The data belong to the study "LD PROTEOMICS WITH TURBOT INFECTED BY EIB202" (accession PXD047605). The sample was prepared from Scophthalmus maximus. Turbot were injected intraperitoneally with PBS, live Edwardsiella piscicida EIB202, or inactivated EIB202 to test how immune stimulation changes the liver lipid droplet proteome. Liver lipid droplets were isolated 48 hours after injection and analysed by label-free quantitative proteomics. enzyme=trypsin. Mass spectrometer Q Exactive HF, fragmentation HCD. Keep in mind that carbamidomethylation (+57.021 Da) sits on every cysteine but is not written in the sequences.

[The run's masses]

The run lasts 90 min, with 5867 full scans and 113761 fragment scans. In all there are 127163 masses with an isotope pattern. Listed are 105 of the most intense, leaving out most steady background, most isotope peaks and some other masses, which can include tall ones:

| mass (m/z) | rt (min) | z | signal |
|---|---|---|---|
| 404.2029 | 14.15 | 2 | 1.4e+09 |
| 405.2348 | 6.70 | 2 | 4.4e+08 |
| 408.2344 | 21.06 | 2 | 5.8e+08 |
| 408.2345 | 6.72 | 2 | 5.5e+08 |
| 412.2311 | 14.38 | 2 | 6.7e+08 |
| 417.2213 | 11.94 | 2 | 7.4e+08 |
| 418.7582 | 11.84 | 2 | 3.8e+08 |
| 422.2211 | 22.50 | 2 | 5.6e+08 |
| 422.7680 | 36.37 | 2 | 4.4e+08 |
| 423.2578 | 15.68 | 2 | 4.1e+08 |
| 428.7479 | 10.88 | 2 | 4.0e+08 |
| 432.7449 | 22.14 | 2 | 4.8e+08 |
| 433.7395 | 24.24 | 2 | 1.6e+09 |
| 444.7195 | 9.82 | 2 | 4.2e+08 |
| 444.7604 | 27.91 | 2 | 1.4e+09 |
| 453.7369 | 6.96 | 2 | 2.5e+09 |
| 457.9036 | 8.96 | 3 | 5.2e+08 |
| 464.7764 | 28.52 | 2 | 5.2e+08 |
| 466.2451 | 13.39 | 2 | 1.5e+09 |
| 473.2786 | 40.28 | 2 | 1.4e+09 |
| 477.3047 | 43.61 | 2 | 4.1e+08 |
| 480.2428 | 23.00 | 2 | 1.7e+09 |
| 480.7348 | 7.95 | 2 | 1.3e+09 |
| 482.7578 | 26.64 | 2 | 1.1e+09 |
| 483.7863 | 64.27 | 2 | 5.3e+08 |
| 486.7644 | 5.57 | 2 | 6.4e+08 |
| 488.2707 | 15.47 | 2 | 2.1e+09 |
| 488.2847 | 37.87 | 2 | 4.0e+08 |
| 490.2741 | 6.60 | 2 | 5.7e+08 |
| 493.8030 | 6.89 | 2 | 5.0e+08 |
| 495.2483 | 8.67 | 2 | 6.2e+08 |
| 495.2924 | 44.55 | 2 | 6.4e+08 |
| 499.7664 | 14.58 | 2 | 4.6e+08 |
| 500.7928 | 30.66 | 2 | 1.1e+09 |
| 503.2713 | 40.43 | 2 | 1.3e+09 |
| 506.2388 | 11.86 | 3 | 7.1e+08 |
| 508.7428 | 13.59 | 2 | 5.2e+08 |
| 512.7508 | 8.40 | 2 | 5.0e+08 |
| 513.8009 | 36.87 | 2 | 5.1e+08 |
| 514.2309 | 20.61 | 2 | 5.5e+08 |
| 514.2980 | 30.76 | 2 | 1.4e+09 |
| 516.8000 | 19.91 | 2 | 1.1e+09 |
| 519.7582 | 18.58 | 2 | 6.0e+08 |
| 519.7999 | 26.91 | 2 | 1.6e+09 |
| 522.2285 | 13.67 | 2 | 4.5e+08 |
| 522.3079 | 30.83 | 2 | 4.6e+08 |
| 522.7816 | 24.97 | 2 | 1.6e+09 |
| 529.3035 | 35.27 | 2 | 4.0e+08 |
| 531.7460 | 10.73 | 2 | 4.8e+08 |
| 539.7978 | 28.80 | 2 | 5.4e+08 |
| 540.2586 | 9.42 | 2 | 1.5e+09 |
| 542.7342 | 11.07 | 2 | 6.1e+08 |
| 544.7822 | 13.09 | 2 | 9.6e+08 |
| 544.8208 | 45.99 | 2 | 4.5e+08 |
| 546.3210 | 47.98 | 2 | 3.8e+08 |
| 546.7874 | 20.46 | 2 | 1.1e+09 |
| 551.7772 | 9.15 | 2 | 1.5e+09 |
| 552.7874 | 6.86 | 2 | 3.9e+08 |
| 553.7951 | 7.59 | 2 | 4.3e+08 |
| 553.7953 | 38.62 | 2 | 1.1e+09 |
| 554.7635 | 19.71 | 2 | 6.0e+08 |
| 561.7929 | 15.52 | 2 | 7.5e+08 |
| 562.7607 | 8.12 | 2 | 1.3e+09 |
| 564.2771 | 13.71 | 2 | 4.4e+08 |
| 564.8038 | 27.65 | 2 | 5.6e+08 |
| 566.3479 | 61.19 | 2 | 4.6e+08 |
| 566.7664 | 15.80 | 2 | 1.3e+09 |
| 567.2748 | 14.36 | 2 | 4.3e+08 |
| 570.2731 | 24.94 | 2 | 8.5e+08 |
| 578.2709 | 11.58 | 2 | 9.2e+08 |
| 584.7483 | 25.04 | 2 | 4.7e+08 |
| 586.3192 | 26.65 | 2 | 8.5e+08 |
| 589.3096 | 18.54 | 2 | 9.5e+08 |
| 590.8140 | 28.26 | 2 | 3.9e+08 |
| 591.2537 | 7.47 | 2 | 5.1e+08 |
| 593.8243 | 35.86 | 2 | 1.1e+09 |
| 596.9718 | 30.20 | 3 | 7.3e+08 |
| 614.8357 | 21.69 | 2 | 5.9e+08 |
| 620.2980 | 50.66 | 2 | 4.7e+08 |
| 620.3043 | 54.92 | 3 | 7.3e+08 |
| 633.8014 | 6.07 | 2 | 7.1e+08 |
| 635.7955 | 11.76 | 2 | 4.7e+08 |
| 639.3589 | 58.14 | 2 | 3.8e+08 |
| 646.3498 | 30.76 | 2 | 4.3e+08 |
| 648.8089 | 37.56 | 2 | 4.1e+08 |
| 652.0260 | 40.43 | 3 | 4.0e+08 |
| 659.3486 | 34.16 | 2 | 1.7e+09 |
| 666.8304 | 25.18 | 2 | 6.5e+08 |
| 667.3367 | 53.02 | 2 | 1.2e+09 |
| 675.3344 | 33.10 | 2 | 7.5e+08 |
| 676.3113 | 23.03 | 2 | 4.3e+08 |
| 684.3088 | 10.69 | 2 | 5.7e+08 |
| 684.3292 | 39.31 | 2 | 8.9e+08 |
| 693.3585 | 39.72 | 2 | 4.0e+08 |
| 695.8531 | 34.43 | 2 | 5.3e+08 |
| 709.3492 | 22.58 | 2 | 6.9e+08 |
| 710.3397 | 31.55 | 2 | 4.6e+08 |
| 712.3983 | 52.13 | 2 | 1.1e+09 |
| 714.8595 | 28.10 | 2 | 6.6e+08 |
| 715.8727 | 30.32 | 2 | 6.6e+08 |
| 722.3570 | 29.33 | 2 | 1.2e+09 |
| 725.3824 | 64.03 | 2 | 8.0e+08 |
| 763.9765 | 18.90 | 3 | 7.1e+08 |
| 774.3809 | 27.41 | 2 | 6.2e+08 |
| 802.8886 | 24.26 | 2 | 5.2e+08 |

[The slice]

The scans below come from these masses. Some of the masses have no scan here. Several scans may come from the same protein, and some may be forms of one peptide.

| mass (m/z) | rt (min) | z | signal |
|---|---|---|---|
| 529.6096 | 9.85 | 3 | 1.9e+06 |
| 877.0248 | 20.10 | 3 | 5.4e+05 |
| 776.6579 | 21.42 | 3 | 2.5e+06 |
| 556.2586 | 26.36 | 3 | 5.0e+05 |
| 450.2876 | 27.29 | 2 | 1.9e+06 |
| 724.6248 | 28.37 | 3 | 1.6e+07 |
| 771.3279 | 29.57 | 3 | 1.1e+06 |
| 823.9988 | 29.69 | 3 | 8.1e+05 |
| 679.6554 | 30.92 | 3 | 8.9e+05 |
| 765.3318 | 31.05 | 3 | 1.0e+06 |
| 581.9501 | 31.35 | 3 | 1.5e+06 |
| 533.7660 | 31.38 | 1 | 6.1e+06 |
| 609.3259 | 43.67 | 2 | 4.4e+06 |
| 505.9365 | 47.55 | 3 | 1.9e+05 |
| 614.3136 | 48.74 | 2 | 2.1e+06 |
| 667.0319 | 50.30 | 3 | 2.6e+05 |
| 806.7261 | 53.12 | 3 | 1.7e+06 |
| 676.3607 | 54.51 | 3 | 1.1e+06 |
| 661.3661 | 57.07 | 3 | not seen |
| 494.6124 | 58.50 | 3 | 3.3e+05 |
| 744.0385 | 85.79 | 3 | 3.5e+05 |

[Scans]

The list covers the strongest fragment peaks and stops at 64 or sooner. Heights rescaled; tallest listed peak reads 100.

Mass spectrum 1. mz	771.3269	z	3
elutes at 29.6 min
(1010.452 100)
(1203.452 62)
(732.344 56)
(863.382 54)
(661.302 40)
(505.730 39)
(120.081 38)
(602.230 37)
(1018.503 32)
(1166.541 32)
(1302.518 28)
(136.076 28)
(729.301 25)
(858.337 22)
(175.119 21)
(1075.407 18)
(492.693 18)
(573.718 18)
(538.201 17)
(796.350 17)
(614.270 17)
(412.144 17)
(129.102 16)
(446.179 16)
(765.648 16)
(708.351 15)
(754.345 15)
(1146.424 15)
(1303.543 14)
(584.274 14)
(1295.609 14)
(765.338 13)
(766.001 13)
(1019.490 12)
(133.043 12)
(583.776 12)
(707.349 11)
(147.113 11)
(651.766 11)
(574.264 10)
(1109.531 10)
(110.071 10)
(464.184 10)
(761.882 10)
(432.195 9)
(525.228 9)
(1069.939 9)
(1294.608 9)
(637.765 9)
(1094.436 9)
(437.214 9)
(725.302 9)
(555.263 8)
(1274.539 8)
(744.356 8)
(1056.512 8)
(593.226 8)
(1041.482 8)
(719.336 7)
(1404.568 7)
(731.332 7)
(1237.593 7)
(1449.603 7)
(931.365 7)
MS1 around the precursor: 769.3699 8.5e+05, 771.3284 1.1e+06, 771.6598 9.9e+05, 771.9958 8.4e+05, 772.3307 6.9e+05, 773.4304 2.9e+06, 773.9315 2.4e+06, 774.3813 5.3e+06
Likeliest peptide: RECPADECGAGVFMASHFDR
Probability: 0.99
Peak assignments:
110.071,imm. H
120.081,imm. F
133.043,imm. C(cam)
175.119,y(1)
432.195,y(7)++
437.214,y(3)
446.179,b(3)
505.730,y(8)++
525.228,b(4)-H2O
538.201,b(9)++
555.263,y(9)++
573.718,b(10)++
583.776,y(10)++
584.274,y(10)++ isotope
593.226,b(11)-H2O++
602.230,b(11)++
614.270,b(5)
651.766,b(12)++
661.302,y(5)
725.302,b(13)++
729.301,b(6)
732.344,y(6)
765.648,prec-NH3+++
858.337,b(7)
863.382,y(7)
1010.452,y(8)
1069.939,y(19)-NH3++
1075.407,b(9)
1109.531,y(9)
1146.424,b(10)
1166.541,y(10)
1203.452,b(11)
1237.593,y(11)
1294.608,y(12)
1295.609,y(12) isotope
1302.518,b(12)
1449.603,b(13)

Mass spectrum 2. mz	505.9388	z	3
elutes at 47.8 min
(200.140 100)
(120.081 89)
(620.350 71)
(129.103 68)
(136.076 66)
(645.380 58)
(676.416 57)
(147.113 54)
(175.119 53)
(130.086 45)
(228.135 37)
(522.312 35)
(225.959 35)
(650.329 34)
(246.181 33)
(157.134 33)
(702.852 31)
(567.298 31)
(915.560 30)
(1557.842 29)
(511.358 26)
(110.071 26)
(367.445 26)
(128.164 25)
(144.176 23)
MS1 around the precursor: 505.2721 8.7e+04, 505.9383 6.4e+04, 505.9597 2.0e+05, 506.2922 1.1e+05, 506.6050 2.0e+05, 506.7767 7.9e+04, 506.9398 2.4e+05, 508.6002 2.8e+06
Likeliest peptide: no peptide assigned

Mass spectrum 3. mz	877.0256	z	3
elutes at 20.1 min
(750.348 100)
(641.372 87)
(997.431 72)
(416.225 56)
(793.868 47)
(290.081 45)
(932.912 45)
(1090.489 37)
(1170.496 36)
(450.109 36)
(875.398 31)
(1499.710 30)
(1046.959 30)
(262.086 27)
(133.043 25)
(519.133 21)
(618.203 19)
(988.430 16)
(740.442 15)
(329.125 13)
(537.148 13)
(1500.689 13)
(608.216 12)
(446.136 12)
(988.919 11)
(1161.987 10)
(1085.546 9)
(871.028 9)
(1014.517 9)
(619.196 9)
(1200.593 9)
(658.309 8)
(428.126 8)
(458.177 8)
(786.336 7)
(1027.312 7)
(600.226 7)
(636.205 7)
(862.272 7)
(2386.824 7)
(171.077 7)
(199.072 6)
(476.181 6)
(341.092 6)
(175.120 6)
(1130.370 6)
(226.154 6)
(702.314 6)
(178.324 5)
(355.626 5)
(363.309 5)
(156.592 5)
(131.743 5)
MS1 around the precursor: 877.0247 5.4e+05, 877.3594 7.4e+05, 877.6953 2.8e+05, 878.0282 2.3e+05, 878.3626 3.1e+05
Likeliest peptide: CECSVEDYSPSDDANCVPKPGSR
Probability: 0.99
Peak assignments:
133.043,a(1)
175.120,y(1)
226.154,int(PK)
262.086,a(2)
290.081,b(2)
416.225,y(4)
450.109,b(3)
476.181,int(ECSV)
519.133,b(4)-H2O
537.148,b(4)
600.226,int(PSDDAN)
608.216,a(5)
618.203,b(5)-H2O
636.205,b(5)
641.372,y(6)
658.309,y(12)++
740.442,y(7)
750.348,y(14)++
793.868,y(15)++
862.272,b(7)-H2O
871.028,prec-H2O+++
875.398,y(16)++
932.912,y(17)++
988.430,y(18)-H2O++
988.919,y(18)-NH3++
997.431,y(18)++
1014.517,y(9)
1046.959,y(19)++
1085.546,y(10)
1090.489,y(20)++
1130.370,b(9)
1161.987,y(21)-NH3++
1170.496,y(21)++
1200.593,y(11)
1499.710,y(14)

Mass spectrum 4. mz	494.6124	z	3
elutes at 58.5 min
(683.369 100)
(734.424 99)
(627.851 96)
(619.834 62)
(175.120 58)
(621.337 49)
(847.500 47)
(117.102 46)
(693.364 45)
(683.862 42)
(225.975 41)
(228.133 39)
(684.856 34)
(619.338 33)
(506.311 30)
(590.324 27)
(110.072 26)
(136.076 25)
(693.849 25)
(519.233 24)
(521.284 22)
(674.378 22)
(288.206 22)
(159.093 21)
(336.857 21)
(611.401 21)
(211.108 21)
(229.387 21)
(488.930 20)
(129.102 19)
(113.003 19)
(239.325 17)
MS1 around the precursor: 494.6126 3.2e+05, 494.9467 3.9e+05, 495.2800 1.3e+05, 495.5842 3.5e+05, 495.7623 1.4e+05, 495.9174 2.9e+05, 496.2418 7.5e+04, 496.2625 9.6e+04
Likeliest peptide: VQGVNHLLDAFIR
Probability: 0.99
Peak assignments:
110.072,imm. H
175.120,y(1)
211.108,b(2)-NH3
228.133,b(2)
288.206,y(2)
488.930,prec-NH3+++
506.311,y(4)
619.338,y(11)-NH3++
621.337,y(5)
627.851,y(11)++
683.369,y(12)-NH3++
734.424,y(6)
847.500,y(7)

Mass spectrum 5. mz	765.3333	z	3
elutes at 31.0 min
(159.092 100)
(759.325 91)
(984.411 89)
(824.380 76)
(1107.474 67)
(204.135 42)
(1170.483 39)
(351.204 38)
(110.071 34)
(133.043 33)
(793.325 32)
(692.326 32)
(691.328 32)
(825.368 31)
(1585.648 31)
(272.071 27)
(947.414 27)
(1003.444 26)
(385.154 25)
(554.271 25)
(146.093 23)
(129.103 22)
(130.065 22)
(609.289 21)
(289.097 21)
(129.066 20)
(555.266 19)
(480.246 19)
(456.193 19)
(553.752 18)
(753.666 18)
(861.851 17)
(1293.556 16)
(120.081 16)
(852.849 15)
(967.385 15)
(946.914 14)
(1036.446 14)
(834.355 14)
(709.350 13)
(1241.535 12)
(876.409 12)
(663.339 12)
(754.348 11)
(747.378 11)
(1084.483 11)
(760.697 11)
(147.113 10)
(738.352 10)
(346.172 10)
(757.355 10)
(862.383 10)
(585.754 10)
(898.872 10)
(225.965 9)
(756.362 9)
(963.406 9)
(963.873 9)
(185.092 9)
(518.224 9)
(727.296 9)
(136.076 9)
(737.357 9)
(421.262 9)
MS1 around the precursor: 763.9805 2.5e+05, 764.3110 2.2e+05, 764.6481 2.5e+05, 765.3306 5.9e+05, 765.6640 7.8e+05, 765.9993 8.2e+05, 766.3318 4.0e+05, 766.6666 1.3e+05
Likeliest peptide: QCLAVHPSCAWCSQEEFGK
Probability: 0.99
Peak assignments:
110.071,imm. H
120.081,imm. F
129.103,y(1)-H2O
133.043,imm. C(cam)
147.113,y(1)
159.092,imm. W
185.092,int(PS)
204.135,y(2)
272.071,b(2)-NH3
289.097,b(2)
346.172,b(6)-H2O++
351.204,y(3)
385.154,b(3)-NH3
456.193,b(4)-NH3
480.246,y(4)
518.224,b(9)-H2O++
553.752,b(10)-H2O++
554.271,b(5)-H2O
555.266,b(5)-NH3
585.754,y(9)++
609.289,y(5)
691.328,b(6)-H2O
692.326,b(6)-NH3
709.350,b(6)
727.296,b(12)-NH3++
759.325,prec-H2O+++
793.325,y(13)++
824.380,y(7)
834.355,b(14)-H2O++
852.849,y(14)-H2O++
861.851,y(14)++
876.409,b(8)-NH3
898.872,b(15)-H2O++
946.914,y(16)++
947.414,y(16)++ isotope
967.385,y(8)-NH3
984.411,y(8)
1003.444,y(17)++
1036.446,b(9)-NH3
1107.474,b(10)-NH3
1170.483,y(9)
1241.535,y(10)
1293.556,b(11)-NH3
1585.648,y(13)

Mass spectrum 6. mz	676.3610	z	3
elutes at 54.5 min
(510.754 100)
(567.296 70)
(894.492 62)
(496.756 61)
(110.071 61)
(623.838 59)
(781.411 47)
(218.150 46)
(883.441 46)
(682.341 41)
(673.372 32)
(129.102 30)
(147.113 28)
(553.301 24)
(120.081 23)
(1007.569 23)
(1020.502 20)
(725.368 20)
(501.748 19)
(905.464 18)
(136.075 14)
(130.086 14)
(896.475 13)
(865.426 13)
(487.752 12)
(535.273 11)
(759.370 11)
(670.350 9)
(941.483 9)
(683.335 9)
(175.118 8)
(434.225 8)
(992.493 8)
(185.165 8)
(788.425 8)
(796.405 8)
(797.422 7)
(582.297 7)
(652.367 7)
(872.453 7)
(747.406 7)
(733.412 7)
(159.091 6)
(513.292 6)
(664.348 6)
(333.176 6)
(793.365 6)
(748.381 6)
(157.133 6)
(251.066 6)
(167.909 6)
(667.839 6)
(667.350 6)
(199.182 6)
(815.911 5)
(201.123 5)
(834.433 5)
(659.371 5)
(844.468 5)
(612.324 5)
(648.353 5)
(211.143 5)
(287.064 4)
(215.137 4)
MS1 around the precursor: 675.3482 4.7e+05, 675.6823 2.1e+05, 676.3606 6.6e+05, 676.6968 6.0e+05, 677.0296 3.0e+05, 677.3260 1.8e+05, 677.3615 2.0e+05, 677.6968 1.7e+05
Likeliest peptide: IGWRPDASHLLVFTTDAK
Probability: 0.99
Peak assignments:
110.071,imm. H
120.081,imm. F
129.102,y(1)-H2O
130.086,y(1)-NH3
147.113,y(1)
159.091,imm. W
201.123,y(2)-NH3
218.150,y(2)
333.176,y(3)
434.225,y(4)
501.748,b(9)-H2O++
510.754,b(9)++
513.292,b(4)
535.273,y(5)
567.296,b(10)++
623.838,b(11)++
673.372,b(12)++
682.341,y(6)
725.368,b(6)
781.411,y(7)
788.425,b(14)-H2O++
796.405,b(7)
865.426,b(8)-H2O
883.441,b(8)
894.492,y(8)
905.464,b(16)++
1007.569,y(9)
1020.502,b(9)

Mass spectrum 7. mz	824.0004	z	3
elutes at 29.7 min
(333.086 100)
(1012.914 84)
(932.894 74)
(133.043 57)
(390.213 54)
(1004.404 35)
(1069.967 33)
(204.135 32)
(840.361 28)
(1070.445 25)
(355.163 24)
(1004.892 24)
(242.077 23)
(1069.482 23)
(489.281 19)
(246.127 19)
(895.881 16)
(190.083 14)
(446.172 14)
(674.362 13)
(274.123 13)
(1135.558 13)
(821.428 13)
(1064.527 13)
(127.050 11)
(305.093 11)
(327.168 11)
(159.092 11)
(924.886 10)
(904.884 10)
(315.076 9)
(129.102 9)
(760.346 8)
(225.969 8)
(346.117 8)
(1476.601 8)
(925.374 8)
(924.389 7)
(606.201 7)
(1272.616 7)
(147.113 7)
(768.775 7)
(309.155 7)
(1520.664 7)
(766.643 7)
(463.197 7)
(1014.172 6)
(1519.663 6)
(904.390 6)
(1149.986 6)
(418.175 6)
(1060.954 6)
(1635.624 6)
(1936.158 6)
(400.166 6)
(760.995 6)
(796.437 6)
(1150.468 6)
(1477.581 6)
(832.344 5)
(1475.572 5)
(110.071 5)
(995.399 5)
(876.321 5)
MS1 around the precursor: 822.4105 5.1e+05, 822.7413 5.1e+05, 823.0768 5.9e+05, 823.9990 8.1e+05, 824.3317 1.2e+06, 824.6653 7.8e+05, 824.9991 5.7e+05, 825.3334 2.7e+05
Likeliest peptide: GDCLCGQCSCHANEFGQVWGK
Probability: 0.99
Peak assignments:
110.071,imm. H
129.102,y(1)-H2O
133.043,imm. C(cam)
147.113,y(1)
159.092,imm. W
204.135,y(2)
246.127,int(CL-CO)
274.123,int(CL)
305.093,a(3)
315.076,b(3)-H2O
333.086,b(3)
346.117,int(CGQ)
390.213,y(3)
418.175,a(4)
446.172,b(4)
489.281,y(4)
606.201,b(5)
674.362,y(6)
760.346,y(13)++
821.428,y(7)
840.361,y(14)++
895.881,y(15)-NH3++
904.390,y(15)++
924.389,y(16)-NH3++
924.886,y(16)-NH3++ isotope
932.894,y(16)++
1004.404,y(17)-NH3++
1012.914,y(17)++
1060.954,y(18)-NH3++
1064.527,y(9)
1135.558,y(10)
1272.616,y(11)
1519.663,y(13)
1520.664,y(13) isotope

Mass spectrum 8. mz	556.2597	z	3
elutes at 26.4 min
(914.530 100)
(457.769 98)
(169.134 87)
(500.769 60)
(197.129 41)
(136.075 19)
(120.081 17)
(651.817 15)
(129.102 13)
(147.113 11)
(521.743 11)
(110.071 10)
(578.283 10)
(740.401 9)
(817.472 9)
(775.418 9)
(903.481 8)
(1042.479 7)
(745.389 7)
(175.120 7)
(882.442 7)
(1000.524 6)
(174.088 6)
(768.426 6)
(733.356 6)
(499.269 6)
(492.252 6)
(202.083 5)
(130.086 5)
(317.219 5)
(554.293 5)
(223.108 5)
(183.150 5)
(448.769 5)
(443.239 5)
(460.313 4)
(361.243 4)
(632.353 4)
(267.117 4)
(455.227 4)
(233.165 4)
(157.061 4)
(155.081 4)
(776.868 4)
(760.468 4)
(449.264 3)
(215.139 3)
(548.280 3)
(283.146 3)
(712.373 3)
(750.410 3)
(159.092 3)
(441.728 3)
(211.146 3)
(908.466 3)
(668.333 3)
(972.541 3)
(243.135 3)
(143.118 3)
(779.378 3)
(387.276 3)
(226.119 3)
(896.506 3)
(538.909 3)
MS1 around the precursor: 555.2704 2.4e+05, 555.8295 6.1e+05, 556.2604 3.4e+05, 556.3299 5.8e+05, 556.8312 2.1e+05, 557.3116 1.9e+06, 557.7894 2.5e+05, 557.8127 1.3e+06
Likeliest peptide: NSYFICHDQDVIR
Probability: 0.99
Peak assignments:
110.071,imm. H
120.081,imm. F
136.075,imm. Y
174.088,a(2)
175.120,y(1)
202.083,b(2)
387.276,y(3)
441.728,y(7)++
521.743,y(8)++
578.283,y(9)++
651.817,y(10)++
733.356,y(11)++
745.389,y(6)
776.868,y(12)++
882.442,y(7)
1042.479,y(8)

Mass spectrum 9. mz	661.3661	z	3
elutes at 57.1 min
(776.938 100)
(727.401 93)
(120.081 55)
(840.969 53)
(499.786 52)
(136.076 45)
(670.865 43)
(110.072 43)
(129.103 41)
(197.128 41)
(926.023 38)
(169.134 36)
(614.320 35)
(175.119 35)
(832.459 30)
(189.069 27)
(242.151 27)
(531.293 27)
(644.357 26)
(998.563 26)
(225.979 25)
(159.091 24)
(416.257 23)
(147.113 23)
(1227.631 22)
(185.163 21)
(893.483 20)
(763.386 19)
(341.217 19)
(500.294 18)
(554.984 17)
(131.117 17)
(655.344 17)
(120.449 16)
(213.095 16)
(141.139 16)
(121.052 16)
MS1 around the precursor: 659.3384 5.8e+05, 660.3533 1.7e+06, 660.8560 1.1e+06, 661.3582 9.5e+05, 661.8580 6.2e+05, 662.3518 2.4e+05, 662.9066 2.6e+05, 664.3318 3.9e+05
Likeliest peptide: MGIQVLINDPEKLDQIR
Probability: 0.99
Peak assignments:
175.119,y(1)
189.069,b(2)
242.151,int(IQ)
341.217,int(IQV)
416.257,y(3)
499.786,y(8)++
531.293,y(4)
614.320,y(10)++
670.865,y(11)++
727.401,y(12)++
776.938,y(13)++
832.459,y(14)-NH3++
840.969,y(14)++
926.023,y(16)++
998.563,y(8)
1227.631,y(10)

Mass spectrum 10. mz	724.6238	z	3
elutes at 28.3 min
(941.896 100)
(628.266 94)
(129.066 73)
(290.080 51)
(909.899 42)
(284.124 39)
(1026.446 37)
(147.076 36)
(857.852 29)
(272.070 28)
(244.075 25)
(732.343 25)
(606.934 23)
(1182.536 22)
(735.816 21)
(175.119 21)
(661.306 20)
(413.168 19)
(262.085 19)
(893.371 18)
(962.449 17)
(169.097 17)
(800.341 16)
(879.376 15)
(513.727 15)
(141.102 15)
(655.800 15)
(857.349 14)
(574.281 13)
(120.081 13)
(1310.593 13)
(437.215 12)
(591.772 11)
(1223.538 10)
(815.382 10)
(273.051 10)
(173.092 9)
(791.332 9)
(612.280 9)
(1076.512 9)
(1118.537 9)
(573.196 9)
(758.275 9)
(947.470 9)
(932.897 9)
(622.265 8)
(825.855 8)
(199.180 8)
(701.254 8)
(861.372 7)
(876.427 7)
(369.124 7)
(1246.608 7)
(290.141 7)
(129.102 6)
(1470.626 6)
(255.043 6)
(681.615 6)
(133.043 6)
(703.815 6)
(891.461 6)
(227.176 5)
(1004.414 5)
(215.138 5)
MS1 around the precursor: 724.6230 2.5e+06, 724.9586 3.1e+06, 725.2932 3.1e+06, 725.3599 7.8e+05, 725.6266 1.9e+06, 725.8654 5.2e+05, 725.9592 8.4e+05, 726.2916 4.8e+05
Compared with scan 1, this peptide measures about 140.11 Da lighter. The peaks in common include scan 1's y(1), y(3), y(5) and y(6). Moved by the same mass, divided by the ion's charge: that scan's y(10) to 1026.446 (y(8) here), y(10)++ to 513.727 (y(8)++ here).
Likeliest peptide: ECPADECGAGVFM[Oxidation]ASHFDR
Probability: 0.99
Peak assignments:
120.081,imm. F
129.066,int(GA)
133.043,imm. C(cam)
141.102,int(PA-CO)
169.097,int(PA)
175.119,y(1)
262.085,a(2)
272.070,b(2)-H2O
284.124,int(PAD)
290.080,b(2)
369.124,b(3)-H2O
413.168,int(PADE)
437.215,y(3)
513.727,y(8)++
573.196,b(5)
591.772,y(10)++
628.266,y(17)+++
655.800,y(12)++
661.306,y(5)
703.815,y(13)-CH4SO++
732.343,y(6)
735.816,y(13)++
791.332,y(14)-H2O++
800.341,y(14)++
815.382,y(7)-CH4SO
825.855,y(15)-CH4SO++
857.852,y(15)++
861.372,y(7)-H2O
879.376,y(7)
893.371,y(16)++
909.899,y(17)-CH4SO++
932.897,y(17)-H2O++
941.896,y(17)++
962.449,y(8)-CH4SO
1026.446,y(8)
1118.537,y(10)-CH4SO
1182.536,y(10)
1310.593,y(12)
1470.626,y(13)

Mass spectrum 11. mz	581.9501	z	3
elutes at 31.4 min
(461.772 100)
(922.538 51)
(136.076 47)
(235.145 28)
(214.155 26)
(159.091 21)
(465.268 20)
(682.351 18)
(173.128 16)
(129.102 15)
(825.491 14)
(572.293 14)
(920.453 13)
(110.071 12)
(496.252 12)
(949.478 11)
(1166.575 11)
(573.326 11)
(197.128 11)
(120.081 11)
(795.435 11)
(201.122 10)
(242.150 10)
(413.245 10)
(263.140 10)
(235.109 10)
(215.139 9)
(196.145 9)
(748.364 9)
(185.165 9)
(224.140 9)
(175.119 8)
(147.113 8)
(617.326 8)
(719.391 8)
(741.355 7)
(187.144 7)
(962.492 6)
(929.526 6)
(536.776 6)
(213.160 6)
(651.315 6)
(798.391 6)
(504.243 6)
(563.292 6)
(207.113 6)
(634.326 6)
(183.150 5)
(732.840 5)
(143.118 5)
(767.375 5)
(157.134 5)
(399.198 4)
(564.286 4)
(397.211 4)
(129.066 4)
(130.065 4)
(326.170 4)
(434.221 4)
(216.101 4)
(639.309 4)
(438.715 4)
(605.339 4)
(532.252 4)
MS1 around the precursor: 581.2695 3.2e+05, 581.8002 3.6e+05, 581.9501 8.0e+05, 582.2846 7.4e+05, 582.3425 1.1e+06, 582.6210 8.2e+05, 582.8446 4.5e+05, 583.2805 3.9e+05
Likeliest peptide: VYWEN[Deamidated]GAQIVSPHDK
Probability: 0.85
Peak assignments:
110.071,imm. H
129.102,y(1)-H2O
136.076,imm. Y
147.113,y(1)
159.091,imm. W
235.145,a(2)
263.140,b(2)
399.198,y(3)
496.252,y(4)
639.309,y(12)-H2O++
682.351,y(6)
741.355,y(13)++
795.435,y(7)
1166.575,y(11)

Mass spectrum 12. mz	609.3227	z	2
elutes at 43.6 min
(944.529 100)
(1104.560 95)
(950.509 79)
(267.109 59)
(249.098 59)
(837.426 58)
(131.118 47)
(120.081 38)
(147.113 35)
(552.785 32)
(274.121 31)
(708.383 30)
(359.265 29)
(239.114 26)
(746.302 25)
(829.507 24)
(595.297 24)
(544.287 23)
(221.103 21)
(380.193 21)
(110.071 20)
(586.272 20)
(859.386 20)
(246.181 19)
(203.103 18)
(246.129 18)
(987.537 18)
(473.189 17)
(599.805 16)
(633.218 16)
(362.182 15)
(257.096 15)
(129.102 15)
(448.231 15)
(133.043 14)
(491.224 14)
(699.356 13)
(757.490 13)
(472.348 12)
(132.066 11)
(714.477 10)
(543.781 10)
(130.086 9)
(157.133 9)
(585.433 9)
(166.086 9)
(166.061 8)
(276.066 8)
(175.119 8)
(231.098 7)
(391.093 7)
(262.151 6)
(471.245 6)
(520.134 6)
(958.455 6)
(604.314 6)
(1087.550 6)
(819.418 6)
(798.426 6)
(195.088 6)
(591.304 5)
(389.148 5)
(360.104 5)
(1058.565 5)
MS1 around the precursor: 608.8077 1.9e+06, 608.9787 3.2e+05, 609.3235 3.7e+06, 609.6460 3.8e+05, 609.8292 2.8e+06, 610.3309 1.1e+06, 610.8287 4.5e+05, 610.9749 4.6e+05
Likeliest peptide: ICDDELILVK
Probability: 0.90
Peak assignments:
129.102,y(1)-H2O
130.086,y(1)-NH3
133.043,imm. C(cam)
147.113,y(1)
246.129,a(2)
246.181,y(2)
274.121,b(2)
359.265,y(3)
360.104,int(DDE)
389.148,b(3)
391.093,int(CDD)
471.245,int(DELI)
472.348,y(4)
473.189,int(DDEL)
520.134,int(CDDE)
543.781,y(9)-H2O++
552.785,y(9)++
585.433,y(5)
633.218,b(5)
714.477,y(6)
746.302,b(6)
829.507,y(7)
859.386,b(7)
944.529,y(8)
1104.560,y(9)
Likely co-fragmented peptide: EHLELFWSR, 2+, precursor 608.81. Ions: y(1) 175.119, y(2) 262.151, b(2) 267.109, b(3) 380.193, y(3) 448.231, y(4) 595.297, y(5) 708.383, y(6) 837.426, y(7) 950.509

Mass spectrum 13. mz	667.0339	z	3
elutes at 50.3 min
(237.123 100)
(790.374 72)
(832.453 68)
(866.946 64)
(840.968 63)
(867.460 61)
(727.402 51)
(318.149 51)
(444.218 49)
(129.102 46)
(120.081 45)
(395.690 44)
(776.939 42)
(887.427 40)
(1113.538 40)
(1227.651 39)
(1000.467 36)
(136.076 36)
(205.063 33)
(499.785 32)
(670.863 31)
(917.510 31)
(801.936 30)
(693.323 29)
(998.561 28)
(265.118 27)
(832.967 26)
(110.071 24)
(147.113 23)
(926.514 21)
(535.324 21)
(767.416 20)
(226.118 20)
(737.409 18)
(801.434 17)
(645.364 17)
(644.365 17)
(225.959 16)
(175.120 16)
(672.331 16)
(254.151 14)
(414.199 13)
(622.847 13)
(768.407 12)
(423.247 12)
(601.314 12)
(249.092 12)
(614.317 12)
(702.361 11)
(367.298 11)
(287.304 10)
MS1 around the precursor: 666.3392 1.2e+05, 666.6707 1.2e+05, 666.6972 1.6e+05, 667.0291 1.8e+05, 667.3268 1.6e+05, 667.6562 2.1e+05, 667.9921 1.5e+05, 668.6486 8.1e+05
Likeliest peptide: M[Oxidation]GIQVLINDPEKLDQIR isolated at M+1
Probability: 0.90
Peak assignments:
175.120,y(1)
205.063,b(2)
254.151,b(3)-CH4SO
318.149,b(3)
499.785,y(8)++
614.317,y(10)++
644.365,y(5)
645.364,prec-CH4SO+++
670.863,y(11)++
727.402,y(12)++
776.939,y(13)++
832.453,y(14)-NH3++
840.968,y(14)++
917.510,y(16)-NH3++
998.561,y(8)
1227.651,y(10)

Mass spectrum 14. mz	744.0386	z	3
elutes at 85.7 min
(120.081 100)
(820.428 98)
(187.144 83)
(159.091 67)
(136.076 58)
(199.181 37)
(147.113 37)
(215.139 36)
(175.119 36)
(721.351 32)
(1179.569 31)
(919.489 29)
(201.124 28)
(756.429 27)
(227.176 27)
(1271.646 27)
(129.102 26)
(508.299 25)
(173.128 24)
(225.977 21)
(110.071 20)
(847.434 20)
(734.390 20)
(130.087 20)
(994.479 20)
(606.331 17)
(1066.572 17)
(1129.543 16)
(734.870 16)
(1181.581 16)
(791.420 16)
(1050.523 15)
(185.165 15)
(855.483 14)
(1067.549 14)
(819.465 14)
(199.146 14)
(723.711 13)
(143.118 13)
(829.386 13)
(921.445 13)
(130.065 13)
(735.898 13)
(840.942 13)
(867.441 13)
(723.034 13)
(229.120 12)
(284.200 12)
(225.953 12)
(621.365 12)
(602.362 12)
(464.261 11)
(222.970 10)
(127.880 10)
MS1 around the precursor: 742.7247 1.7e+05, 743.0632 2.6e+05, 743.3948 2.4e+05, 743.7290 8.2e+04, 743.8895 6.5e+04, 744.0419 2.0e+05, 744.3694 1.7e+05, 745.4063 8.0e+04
Likeliest peptide: IIGVDSDFFANMVVDAAM[Oxidation]AVK isolated at M+1
Probability: 0.99
Peak assignments:
120.081,imm. F
129.102,y(1)-H2O
130.087,y(1)-NH3
147.113,y(1)
199.181,a(2)
227.176,b(2)
284.200,b(3)
464.261,y(4)
606.331,y(6)
721.351,y(7)
756.429,y(8)-CH4SO
820.428,y(8)
847.434,b(8)
919.489,y(9)
994.479,b(9)
1050.523,y(10)
1179.569,b(11)

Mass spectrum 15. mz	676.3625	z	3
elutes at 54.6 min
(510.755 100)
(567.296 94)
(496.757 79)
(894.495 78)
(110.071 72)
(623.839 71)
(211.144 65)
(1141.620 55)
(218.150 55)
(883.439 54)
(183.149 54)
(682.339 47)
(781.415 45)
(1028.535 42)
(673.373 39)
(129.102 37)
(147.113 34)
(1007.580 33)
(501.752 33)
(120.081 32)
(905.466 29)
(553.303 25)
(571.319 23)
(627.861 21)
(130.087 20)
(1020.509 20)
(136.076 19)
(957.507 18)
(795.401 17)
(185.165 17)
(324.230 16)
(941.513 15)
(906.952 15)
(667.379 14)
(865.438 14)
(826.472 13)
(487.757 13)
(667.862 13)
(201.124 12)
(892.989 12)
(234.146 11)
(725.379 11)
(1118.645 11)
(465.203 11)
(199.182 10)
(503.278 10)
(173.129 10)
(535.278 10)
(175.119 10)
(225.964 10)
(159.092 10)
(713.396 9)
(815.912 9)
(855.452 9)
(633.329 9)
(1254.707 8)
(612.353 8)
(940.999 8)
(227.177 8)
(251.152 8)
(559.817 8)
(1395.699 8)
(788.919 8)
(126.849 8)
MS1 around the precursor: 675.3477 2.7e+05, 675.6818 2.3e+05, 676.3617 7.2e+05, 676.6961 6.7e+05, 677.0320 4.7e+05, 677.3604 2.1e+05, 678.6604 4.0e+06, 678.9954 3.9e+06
The same precursor as scan 6 and at about the same time. Recurring here: scan 6's b(16)++, y(1), y(2), y(5), y(6), y(7), y(8) and y(9).
Likeliest peptide: IGWRPDASHLLVFTTDAK
Probability: 0.99
Peak assignments:
110.071,imm. H
120.081,imm. F
129.102,y(1)-H2O
130.087,y(1)-NH3
147.113,y(1)
159.092,imm. W
199.182,int(LL-CO)
201.124,y(2)-NH3
218.150,y(2)
227.177,int(LL)
251.152,int(HL)
501.752,b(9)-H2O++
510.755,b(9)++
535.278,y(5)
567.296,b(10)++
623.839,b(11)++
673.373,b(12)++
682.339,y(6)
725.379,b(6)
781.415,y(7)
788.919,b(14)-NH3++
855.452,a(8)
865.438,b(8)-H2O
883.439,b(8)
894.495,y(8)
905.466,b(16)++
940.999,b(17)++
957.507,y(17)++
1007.580,y(9)
1020.509,b(9)

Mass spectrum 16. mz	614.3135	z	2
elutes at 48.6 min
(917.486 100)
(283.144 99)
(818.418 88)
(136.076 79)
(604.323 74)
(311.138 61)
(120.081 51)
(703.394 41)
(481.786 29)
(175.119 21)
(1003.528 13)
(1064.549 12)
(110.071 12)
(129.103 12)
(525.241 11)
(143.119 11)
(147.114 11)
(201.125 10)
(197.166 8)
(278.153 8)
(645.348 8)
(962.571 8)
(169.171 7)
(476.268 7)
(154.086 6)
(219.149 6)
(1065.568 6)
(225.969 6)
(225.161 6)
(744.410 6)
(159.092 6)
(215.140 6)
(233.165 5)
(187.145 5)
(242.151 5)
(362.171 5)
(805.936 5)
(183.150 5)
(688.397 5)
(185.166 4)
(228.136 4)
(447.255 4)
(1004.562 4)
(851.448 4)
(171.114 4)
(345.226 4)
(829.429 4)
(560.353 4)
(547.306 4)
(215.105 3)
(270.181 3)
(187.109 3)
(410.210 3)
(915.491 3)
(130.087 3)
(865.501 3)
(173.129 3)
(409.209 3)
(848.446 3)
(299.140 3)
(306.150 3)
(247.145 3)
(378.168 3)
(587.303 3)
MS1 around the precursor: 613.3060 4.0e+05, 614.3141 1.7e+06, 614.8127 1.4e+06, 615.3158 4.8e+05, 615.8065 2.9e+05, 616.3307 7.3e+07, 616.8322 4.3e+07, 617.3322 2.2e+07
Likeliest peptide: YFVDVGAMAVR
Probability: 0.99
Peak assignments:
120.081,imm. F
136.076,imm. Y
143.119,int(AV-CO)
171.114,int(AV)
175.119,y(1)
219.149,int(FV-CO)
228.136,int(VGA)
247.145,int(FV)
283.144,a(2)
311.138,b(2)
345.226,y(3)
362.171,int(FVD)
410.210,b(3)
476.268,y(4)
525.241,b(4)
547.306,y(5)
587.303,y(6)-NH3
604.323,y(6)
703.394,y(7)
818.418,y(8)
917.486,y(9)
1064.549,y(10)

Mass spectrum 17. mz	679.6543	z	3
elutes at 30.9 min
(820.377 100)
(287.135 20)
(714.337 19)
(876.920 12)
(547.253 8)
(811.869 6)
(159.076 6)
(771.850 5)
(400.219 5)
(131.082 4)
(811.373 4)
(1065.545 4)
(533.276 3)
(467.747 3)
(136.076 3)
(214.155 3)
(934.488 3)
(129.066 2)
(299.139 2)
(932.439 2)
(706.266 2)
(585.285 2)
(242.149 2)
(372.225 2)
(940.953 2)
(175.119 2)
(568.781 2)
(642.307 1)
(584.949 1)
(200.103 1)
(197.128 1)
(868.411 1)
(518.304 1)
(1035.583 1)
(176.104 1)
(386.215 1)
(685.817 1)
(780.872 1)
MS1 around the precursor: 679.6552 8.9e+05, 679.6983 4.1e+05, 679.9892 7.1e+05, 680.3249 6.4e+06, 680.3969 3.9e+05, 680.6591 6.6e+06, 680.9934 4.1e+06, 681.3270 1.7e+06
Likeliest peptide: YYTELCAAPGNSDVAHLR
Probability: 0.60
Peak assignments:
136.076,imm. Y
175.119,y(1)
299.139,a(2)
533.276,y(10)++
1065.545,y(10)
Likely co-fragmented peptide: SAQLPDGSFSDASSFRPNR, 3+, precursor 680.32. Ions: b(2) 159.076, b(3) 287.135, y(3) 386.215, b(4) 400.219, y(8) 934.488

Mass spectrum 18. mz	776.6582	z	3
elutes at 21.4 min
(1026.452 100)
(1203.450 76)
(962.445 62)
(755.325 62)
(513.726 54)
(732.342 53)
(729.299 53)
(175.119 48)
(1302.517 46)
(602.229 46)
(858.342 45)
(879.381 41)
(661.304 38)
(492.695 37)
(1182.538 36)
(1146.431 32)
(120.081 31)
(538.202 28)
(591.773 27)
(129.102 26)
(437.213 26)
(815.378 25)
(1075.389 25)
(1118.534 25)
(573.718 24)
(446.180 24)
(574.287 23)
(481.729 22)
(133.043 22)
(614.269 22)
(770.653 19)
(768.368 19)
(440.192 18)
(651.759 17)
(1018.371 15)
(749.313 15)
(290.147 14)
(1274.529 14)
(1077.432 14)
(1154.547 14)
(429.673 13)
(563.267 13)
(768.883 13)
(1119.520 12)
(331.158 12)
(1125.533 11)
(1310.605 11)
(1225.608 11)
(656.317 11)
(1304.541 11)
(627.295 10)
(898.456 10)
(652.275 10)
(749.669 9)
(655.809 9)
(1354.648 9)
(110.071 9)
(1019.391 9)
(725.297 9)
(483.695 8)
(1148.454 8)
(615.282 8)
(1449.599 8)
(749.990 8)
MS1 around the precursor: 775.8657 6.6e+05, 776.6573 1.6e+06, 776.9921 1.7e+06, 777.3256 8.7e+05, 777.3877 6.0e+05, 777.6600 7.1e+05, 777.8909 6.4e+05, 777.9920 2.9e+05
Compared with scan 1, the neutral mass is about 15.99 Da heavier. Recurring here: that scan's b(12), b(12)++, b(13), b(13)++, y(1), y(3), y(5) and y(6). Shifted by that mass, divided by the ion's charge: that scan's y(7) to 879.381, y(7)++ to 440.192, y(8) to 1026.452, y(8)++ to 513.726, y(9)++ to 563.267.
Likeliest peptide: RECPADECGAGVFM[Oxidation]ASHFDR
Probability: 0.99
Peak assignments:
110.071,imm. H
120.081,imm. F
133.043,imm. C(cam)
175.119,y(1)
290.147,y(2)
331.158,y(5)++
429.673,b(7)++
437.213,y(3)
440.192,y(7)++
446.180,b(3)
481.729,y(8)-CH4SO++
513.726,y(8)++
538.202,b(9)++
563.267,y(9)++
573.718,b(10)++
591.773,y(10)++
602.229,b(11)++
614.269,b(5)
627.295,y(11)++
651.759,b(12)++
655.809,y(12)++
661.304,y(5)
725.297,b(13)++
729.299,b(6)
732.342,y(6)
755.325,prec-CH4SO+++
770.653,prec-H2O+++
815.378,y(7)-CH4SO
858.342,b(7)
879.381,y(7)
962.445,y(8)-CH4SO
1018.371,b(8)
1026.452,y(8)
1075.389,b(9)
1077.432,b(19)++
1118.534,y(10)-CH4SO
1146.431,b(10)
1182.538,y(10)
1203.450,b(11)
1274.529,a(12)
1302.517,b(12)
1310.605,y(12)
1449.599,b(13)

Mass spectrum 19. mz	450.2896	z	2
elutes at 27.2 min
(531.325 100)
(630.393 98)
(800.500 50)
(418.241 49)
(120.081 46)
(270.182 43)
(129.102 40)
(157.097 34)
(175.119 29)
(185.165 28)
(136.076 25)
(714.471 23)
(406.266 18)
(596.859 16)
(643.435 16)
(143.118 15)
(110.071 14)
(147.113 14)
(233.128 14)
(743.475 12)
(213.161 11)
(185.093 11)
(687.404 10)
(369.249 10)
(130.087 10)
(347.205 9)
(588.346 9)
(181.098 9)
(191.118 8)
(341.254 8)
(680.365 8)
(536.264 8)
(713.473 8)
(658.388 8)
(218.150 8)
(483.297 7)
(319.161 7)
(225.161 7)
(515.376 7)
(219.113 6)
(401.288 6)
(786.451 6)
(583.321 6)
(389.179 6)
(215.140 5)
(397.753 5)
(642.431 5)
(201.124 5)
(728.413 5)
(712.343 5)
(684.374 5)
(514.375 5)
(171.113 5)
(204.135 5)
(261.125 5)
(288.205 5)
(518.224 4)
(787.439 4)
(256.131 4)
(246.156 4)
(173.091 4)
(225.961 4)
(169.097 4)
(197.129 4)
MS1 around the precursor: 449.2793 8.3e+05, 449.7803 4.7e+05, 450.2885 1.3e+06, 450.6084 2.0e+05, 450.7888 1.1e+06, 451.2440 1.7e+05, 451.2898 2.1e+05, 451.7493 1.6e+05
Likeliest peptide: no confident match

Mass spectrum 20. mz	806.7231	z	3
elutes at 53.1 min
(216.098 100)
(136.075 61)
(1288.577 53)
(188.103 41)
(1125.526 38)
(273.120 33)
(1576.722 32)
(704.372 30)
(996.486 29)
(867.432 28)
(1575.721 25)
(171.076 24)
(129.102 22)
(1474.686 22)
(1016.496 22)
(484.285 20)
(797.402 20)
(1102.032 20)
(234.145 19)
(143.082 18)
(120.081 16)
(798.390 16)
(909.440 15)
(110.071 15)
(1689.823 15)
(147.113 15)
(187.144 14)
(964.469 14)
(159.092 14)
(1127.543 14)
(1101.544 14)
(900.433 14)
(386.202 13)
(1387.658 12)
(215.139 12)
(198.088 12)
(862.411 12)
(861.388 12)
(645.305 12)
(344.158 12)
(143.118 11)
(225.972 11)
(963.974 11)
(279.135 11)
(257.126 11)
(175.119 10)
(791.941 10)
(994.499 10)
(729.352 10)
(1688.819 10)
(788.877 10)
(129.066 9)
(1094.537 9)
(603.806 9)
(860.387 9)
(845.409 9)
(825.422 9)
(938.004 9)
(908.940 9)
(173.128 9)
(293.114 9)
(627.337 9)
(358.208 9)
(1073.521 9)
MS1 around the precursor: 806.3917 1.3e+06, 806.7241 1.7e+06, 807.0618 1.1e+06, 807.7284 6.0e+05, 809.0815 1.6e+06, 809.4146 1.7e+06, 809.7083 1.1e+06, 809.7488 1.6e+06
Likeliest peptide: NTGLSQQLTSVYEEYGYHISK isolated at M+1
Probability: 0.98
Peak assignments:
110.071,imm. H
129.102,y(1)-H2O
136.075,imm. Y
147.113,y(1)
187.144,int(LT-CO)
188.103,a(2)
198.088,b(2)-H2O
215.139,int(LT)
216.098,b(2)
234.145,y(2)
257.126,int(QQ)
273.120,b(3)
293.114,int(YE)
344.158,int(SQQ)
358.208,a(4)
386.202,b(4)
484.285,y(4)
704.372,y(6)
729.352,b(7)
825.422,b(8)-NH3
867.432,y(7)
900.433,y(15)-NH3++
908.940,y(15)++
909.440,y(15)++ isotope
963.974,y(16)-H2O++
964.469,y(16)-NH3++
996.486,y(8)
1016.496,y(17)++
1101.544,y(19)++
1125.526,y(9)
1288.577,y(10)
1387.658,y(11)
1474.686,y(12)
1575.721,y(13)
1576.722,y(13) isotope
1688.819,y(14)
1689.823,y(14) isotope

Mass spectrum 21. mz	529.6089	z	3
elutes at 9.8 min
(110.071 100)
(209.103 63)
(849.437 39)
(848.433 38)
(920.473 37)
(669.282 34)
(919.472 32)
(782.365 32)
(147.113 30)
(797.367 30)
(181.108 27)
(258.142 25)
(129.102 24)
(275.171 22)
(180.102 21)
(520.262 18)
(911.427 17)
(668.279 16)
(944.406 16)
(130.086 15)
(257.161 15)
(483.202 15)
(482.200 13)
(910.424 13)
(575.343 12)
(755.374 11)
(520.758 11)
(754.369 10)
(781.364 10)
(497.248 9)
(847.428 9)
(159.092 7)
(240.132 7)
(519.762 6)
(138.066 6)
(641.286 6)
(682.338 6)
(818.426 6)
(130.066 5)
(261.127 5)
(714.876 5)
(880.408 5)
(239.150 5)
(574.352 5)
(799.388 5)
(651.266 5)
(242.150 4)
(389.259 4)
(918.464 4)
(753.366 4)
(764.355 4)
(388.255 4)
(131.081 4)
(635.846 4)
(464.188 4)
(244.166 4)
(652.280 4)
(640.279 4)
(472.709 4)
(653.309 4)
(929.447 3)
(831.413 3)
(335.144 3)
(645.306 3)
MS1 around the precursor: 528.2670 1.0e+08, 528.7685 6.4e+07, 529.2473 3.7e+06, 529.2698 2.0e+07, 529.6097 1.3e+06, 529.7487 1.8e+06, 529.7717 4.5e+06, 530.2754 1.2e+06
Likeliest peptide: ASGTADDVTQIRPQK
Probability: 0.90
Peak assignments:
129.102,y(1)-H2O
130.086,y(1)-NH3
131.081,a(2)
147.113,y(1)
257.161,y(2)-H2O
258.142,y(2)-NH3
275.171,y(2)
635.846,y(11)++
714.876,y(13)++
Likely co-fragmented peptide: HAGTDWIQK, 2+, precursor 528.27. Ions: b(2) 209.103, y(3) 388.255, b(5) 482.200, b(6) 668.279, b(7) 781.364, y(7) 847.428, y(8) 918.464

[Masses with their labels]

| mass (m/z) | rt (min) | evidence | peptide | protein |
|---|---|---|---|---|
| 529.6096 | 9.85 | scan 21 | ASGTADDVTQIRPQK | itgb3a |
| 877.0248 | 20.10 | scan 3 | CECSVEDYSPSDDANCVPKPGSR | itgb3a |
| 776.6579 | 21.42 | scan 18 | RECPADECGAGVFM[Oxidation]ASHFDR | rps27a |
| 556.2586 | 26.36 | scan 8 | NSYFICHDQDVIR | PGM2 |
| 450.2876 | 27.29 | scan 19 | unlabelled | - |
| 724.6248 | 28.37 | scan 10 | ECPADECGAGVFM[Oxidation]ASHFDR | rps27a |
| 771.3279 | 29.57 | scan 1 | RECPADECGAGVFMASHFDR | rps27a |
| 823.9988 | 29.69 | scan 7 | GDCLCGQCSCHANEFGQVWGK | itgb3a |
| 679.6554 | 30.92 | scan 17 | YYTELCAAPGNSDVAHLR (uncertain) | PGM2, if the peptide is right |
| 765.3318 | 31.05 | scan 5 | QCLAVHPSCAWCSQEEFGK | itgb3a |
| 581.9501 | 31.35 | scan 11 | VYWEN[Deamidated]GAQIVSPHDK | PGM2 |
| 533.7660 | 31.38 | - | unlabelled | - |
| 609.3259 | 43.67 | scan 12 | ICDDELILVK | T-complex protein 1 subunit alpha (A0A6A4RX06) |
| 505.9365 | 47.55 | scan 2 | unlabelled | - |
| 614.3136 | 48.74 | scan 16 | YFVDVGAMAVR | T-complex protein 1 subunit alpha (A0A6A4RX06) |
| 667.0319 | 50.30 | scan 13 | M[Oxidation]GIQVLINDPEKLDQIR isolated at M+1 | T-complex protein 1 subunit alpha (A0A6A4RX06) |
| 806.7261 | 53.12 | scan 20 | NTGLSQQLTSVYEEYGYHISK isolated at M+1 | PGM2 |
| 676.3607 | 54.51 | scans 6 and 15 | IGWRPDASHLLVFTTDAK | itgb3a |
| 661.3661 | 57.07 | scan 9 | MGIQVLINDPEKLDQIR | T-complex protein 1 subunit alpha (A0A6A4RX06) |
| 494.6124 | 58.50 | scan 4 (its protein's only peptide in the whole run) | VQGVNHLLDAFIR | Leucine carboxyl methyltransferase 1 (A0A6A4RXK6) (rests on one peptide) |
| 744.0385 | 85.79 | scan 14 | IIGVDSDFFANMVVDAAM[Oxidation]AVK isolated at M+1 | T-complex protein 1 subunit alpha (A0A6A4RX06) |

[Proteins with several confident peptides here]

- Scans 1, 10 and 18: 2 peptides of Ubiquitin-ribosomal protein eS31 fusion protein (rps27a, A0A8D2ZUX6). These scans cover residues 119-138 of its 156 residues.
- Scans 3, 5, 6, 7, 15 and 21: 5 peptides of Integrin beta (itgb3a, A0A8D3BY88). These scans cover residues 43-61, 104-118, 267-284, 502-524 and 530-550 of its 811 residues.
- Scans 8, 11 and 20: 3 peptides of Phosphoglucomutase 2 (PGM2, A0A8D3AHD3). These scans cover residues 238-252 and 520-553 of its 656 residues. Scan 17 may belong here too.
- Scans 9, 12, 13, 14 and 16: 4 peptides of T-complex protein 1 subunit alpha (F2P81_024241, A0A6A4RX06). These scans cover residues 177-197, 265-281, 316-326 and 373-382 of its 572 residues.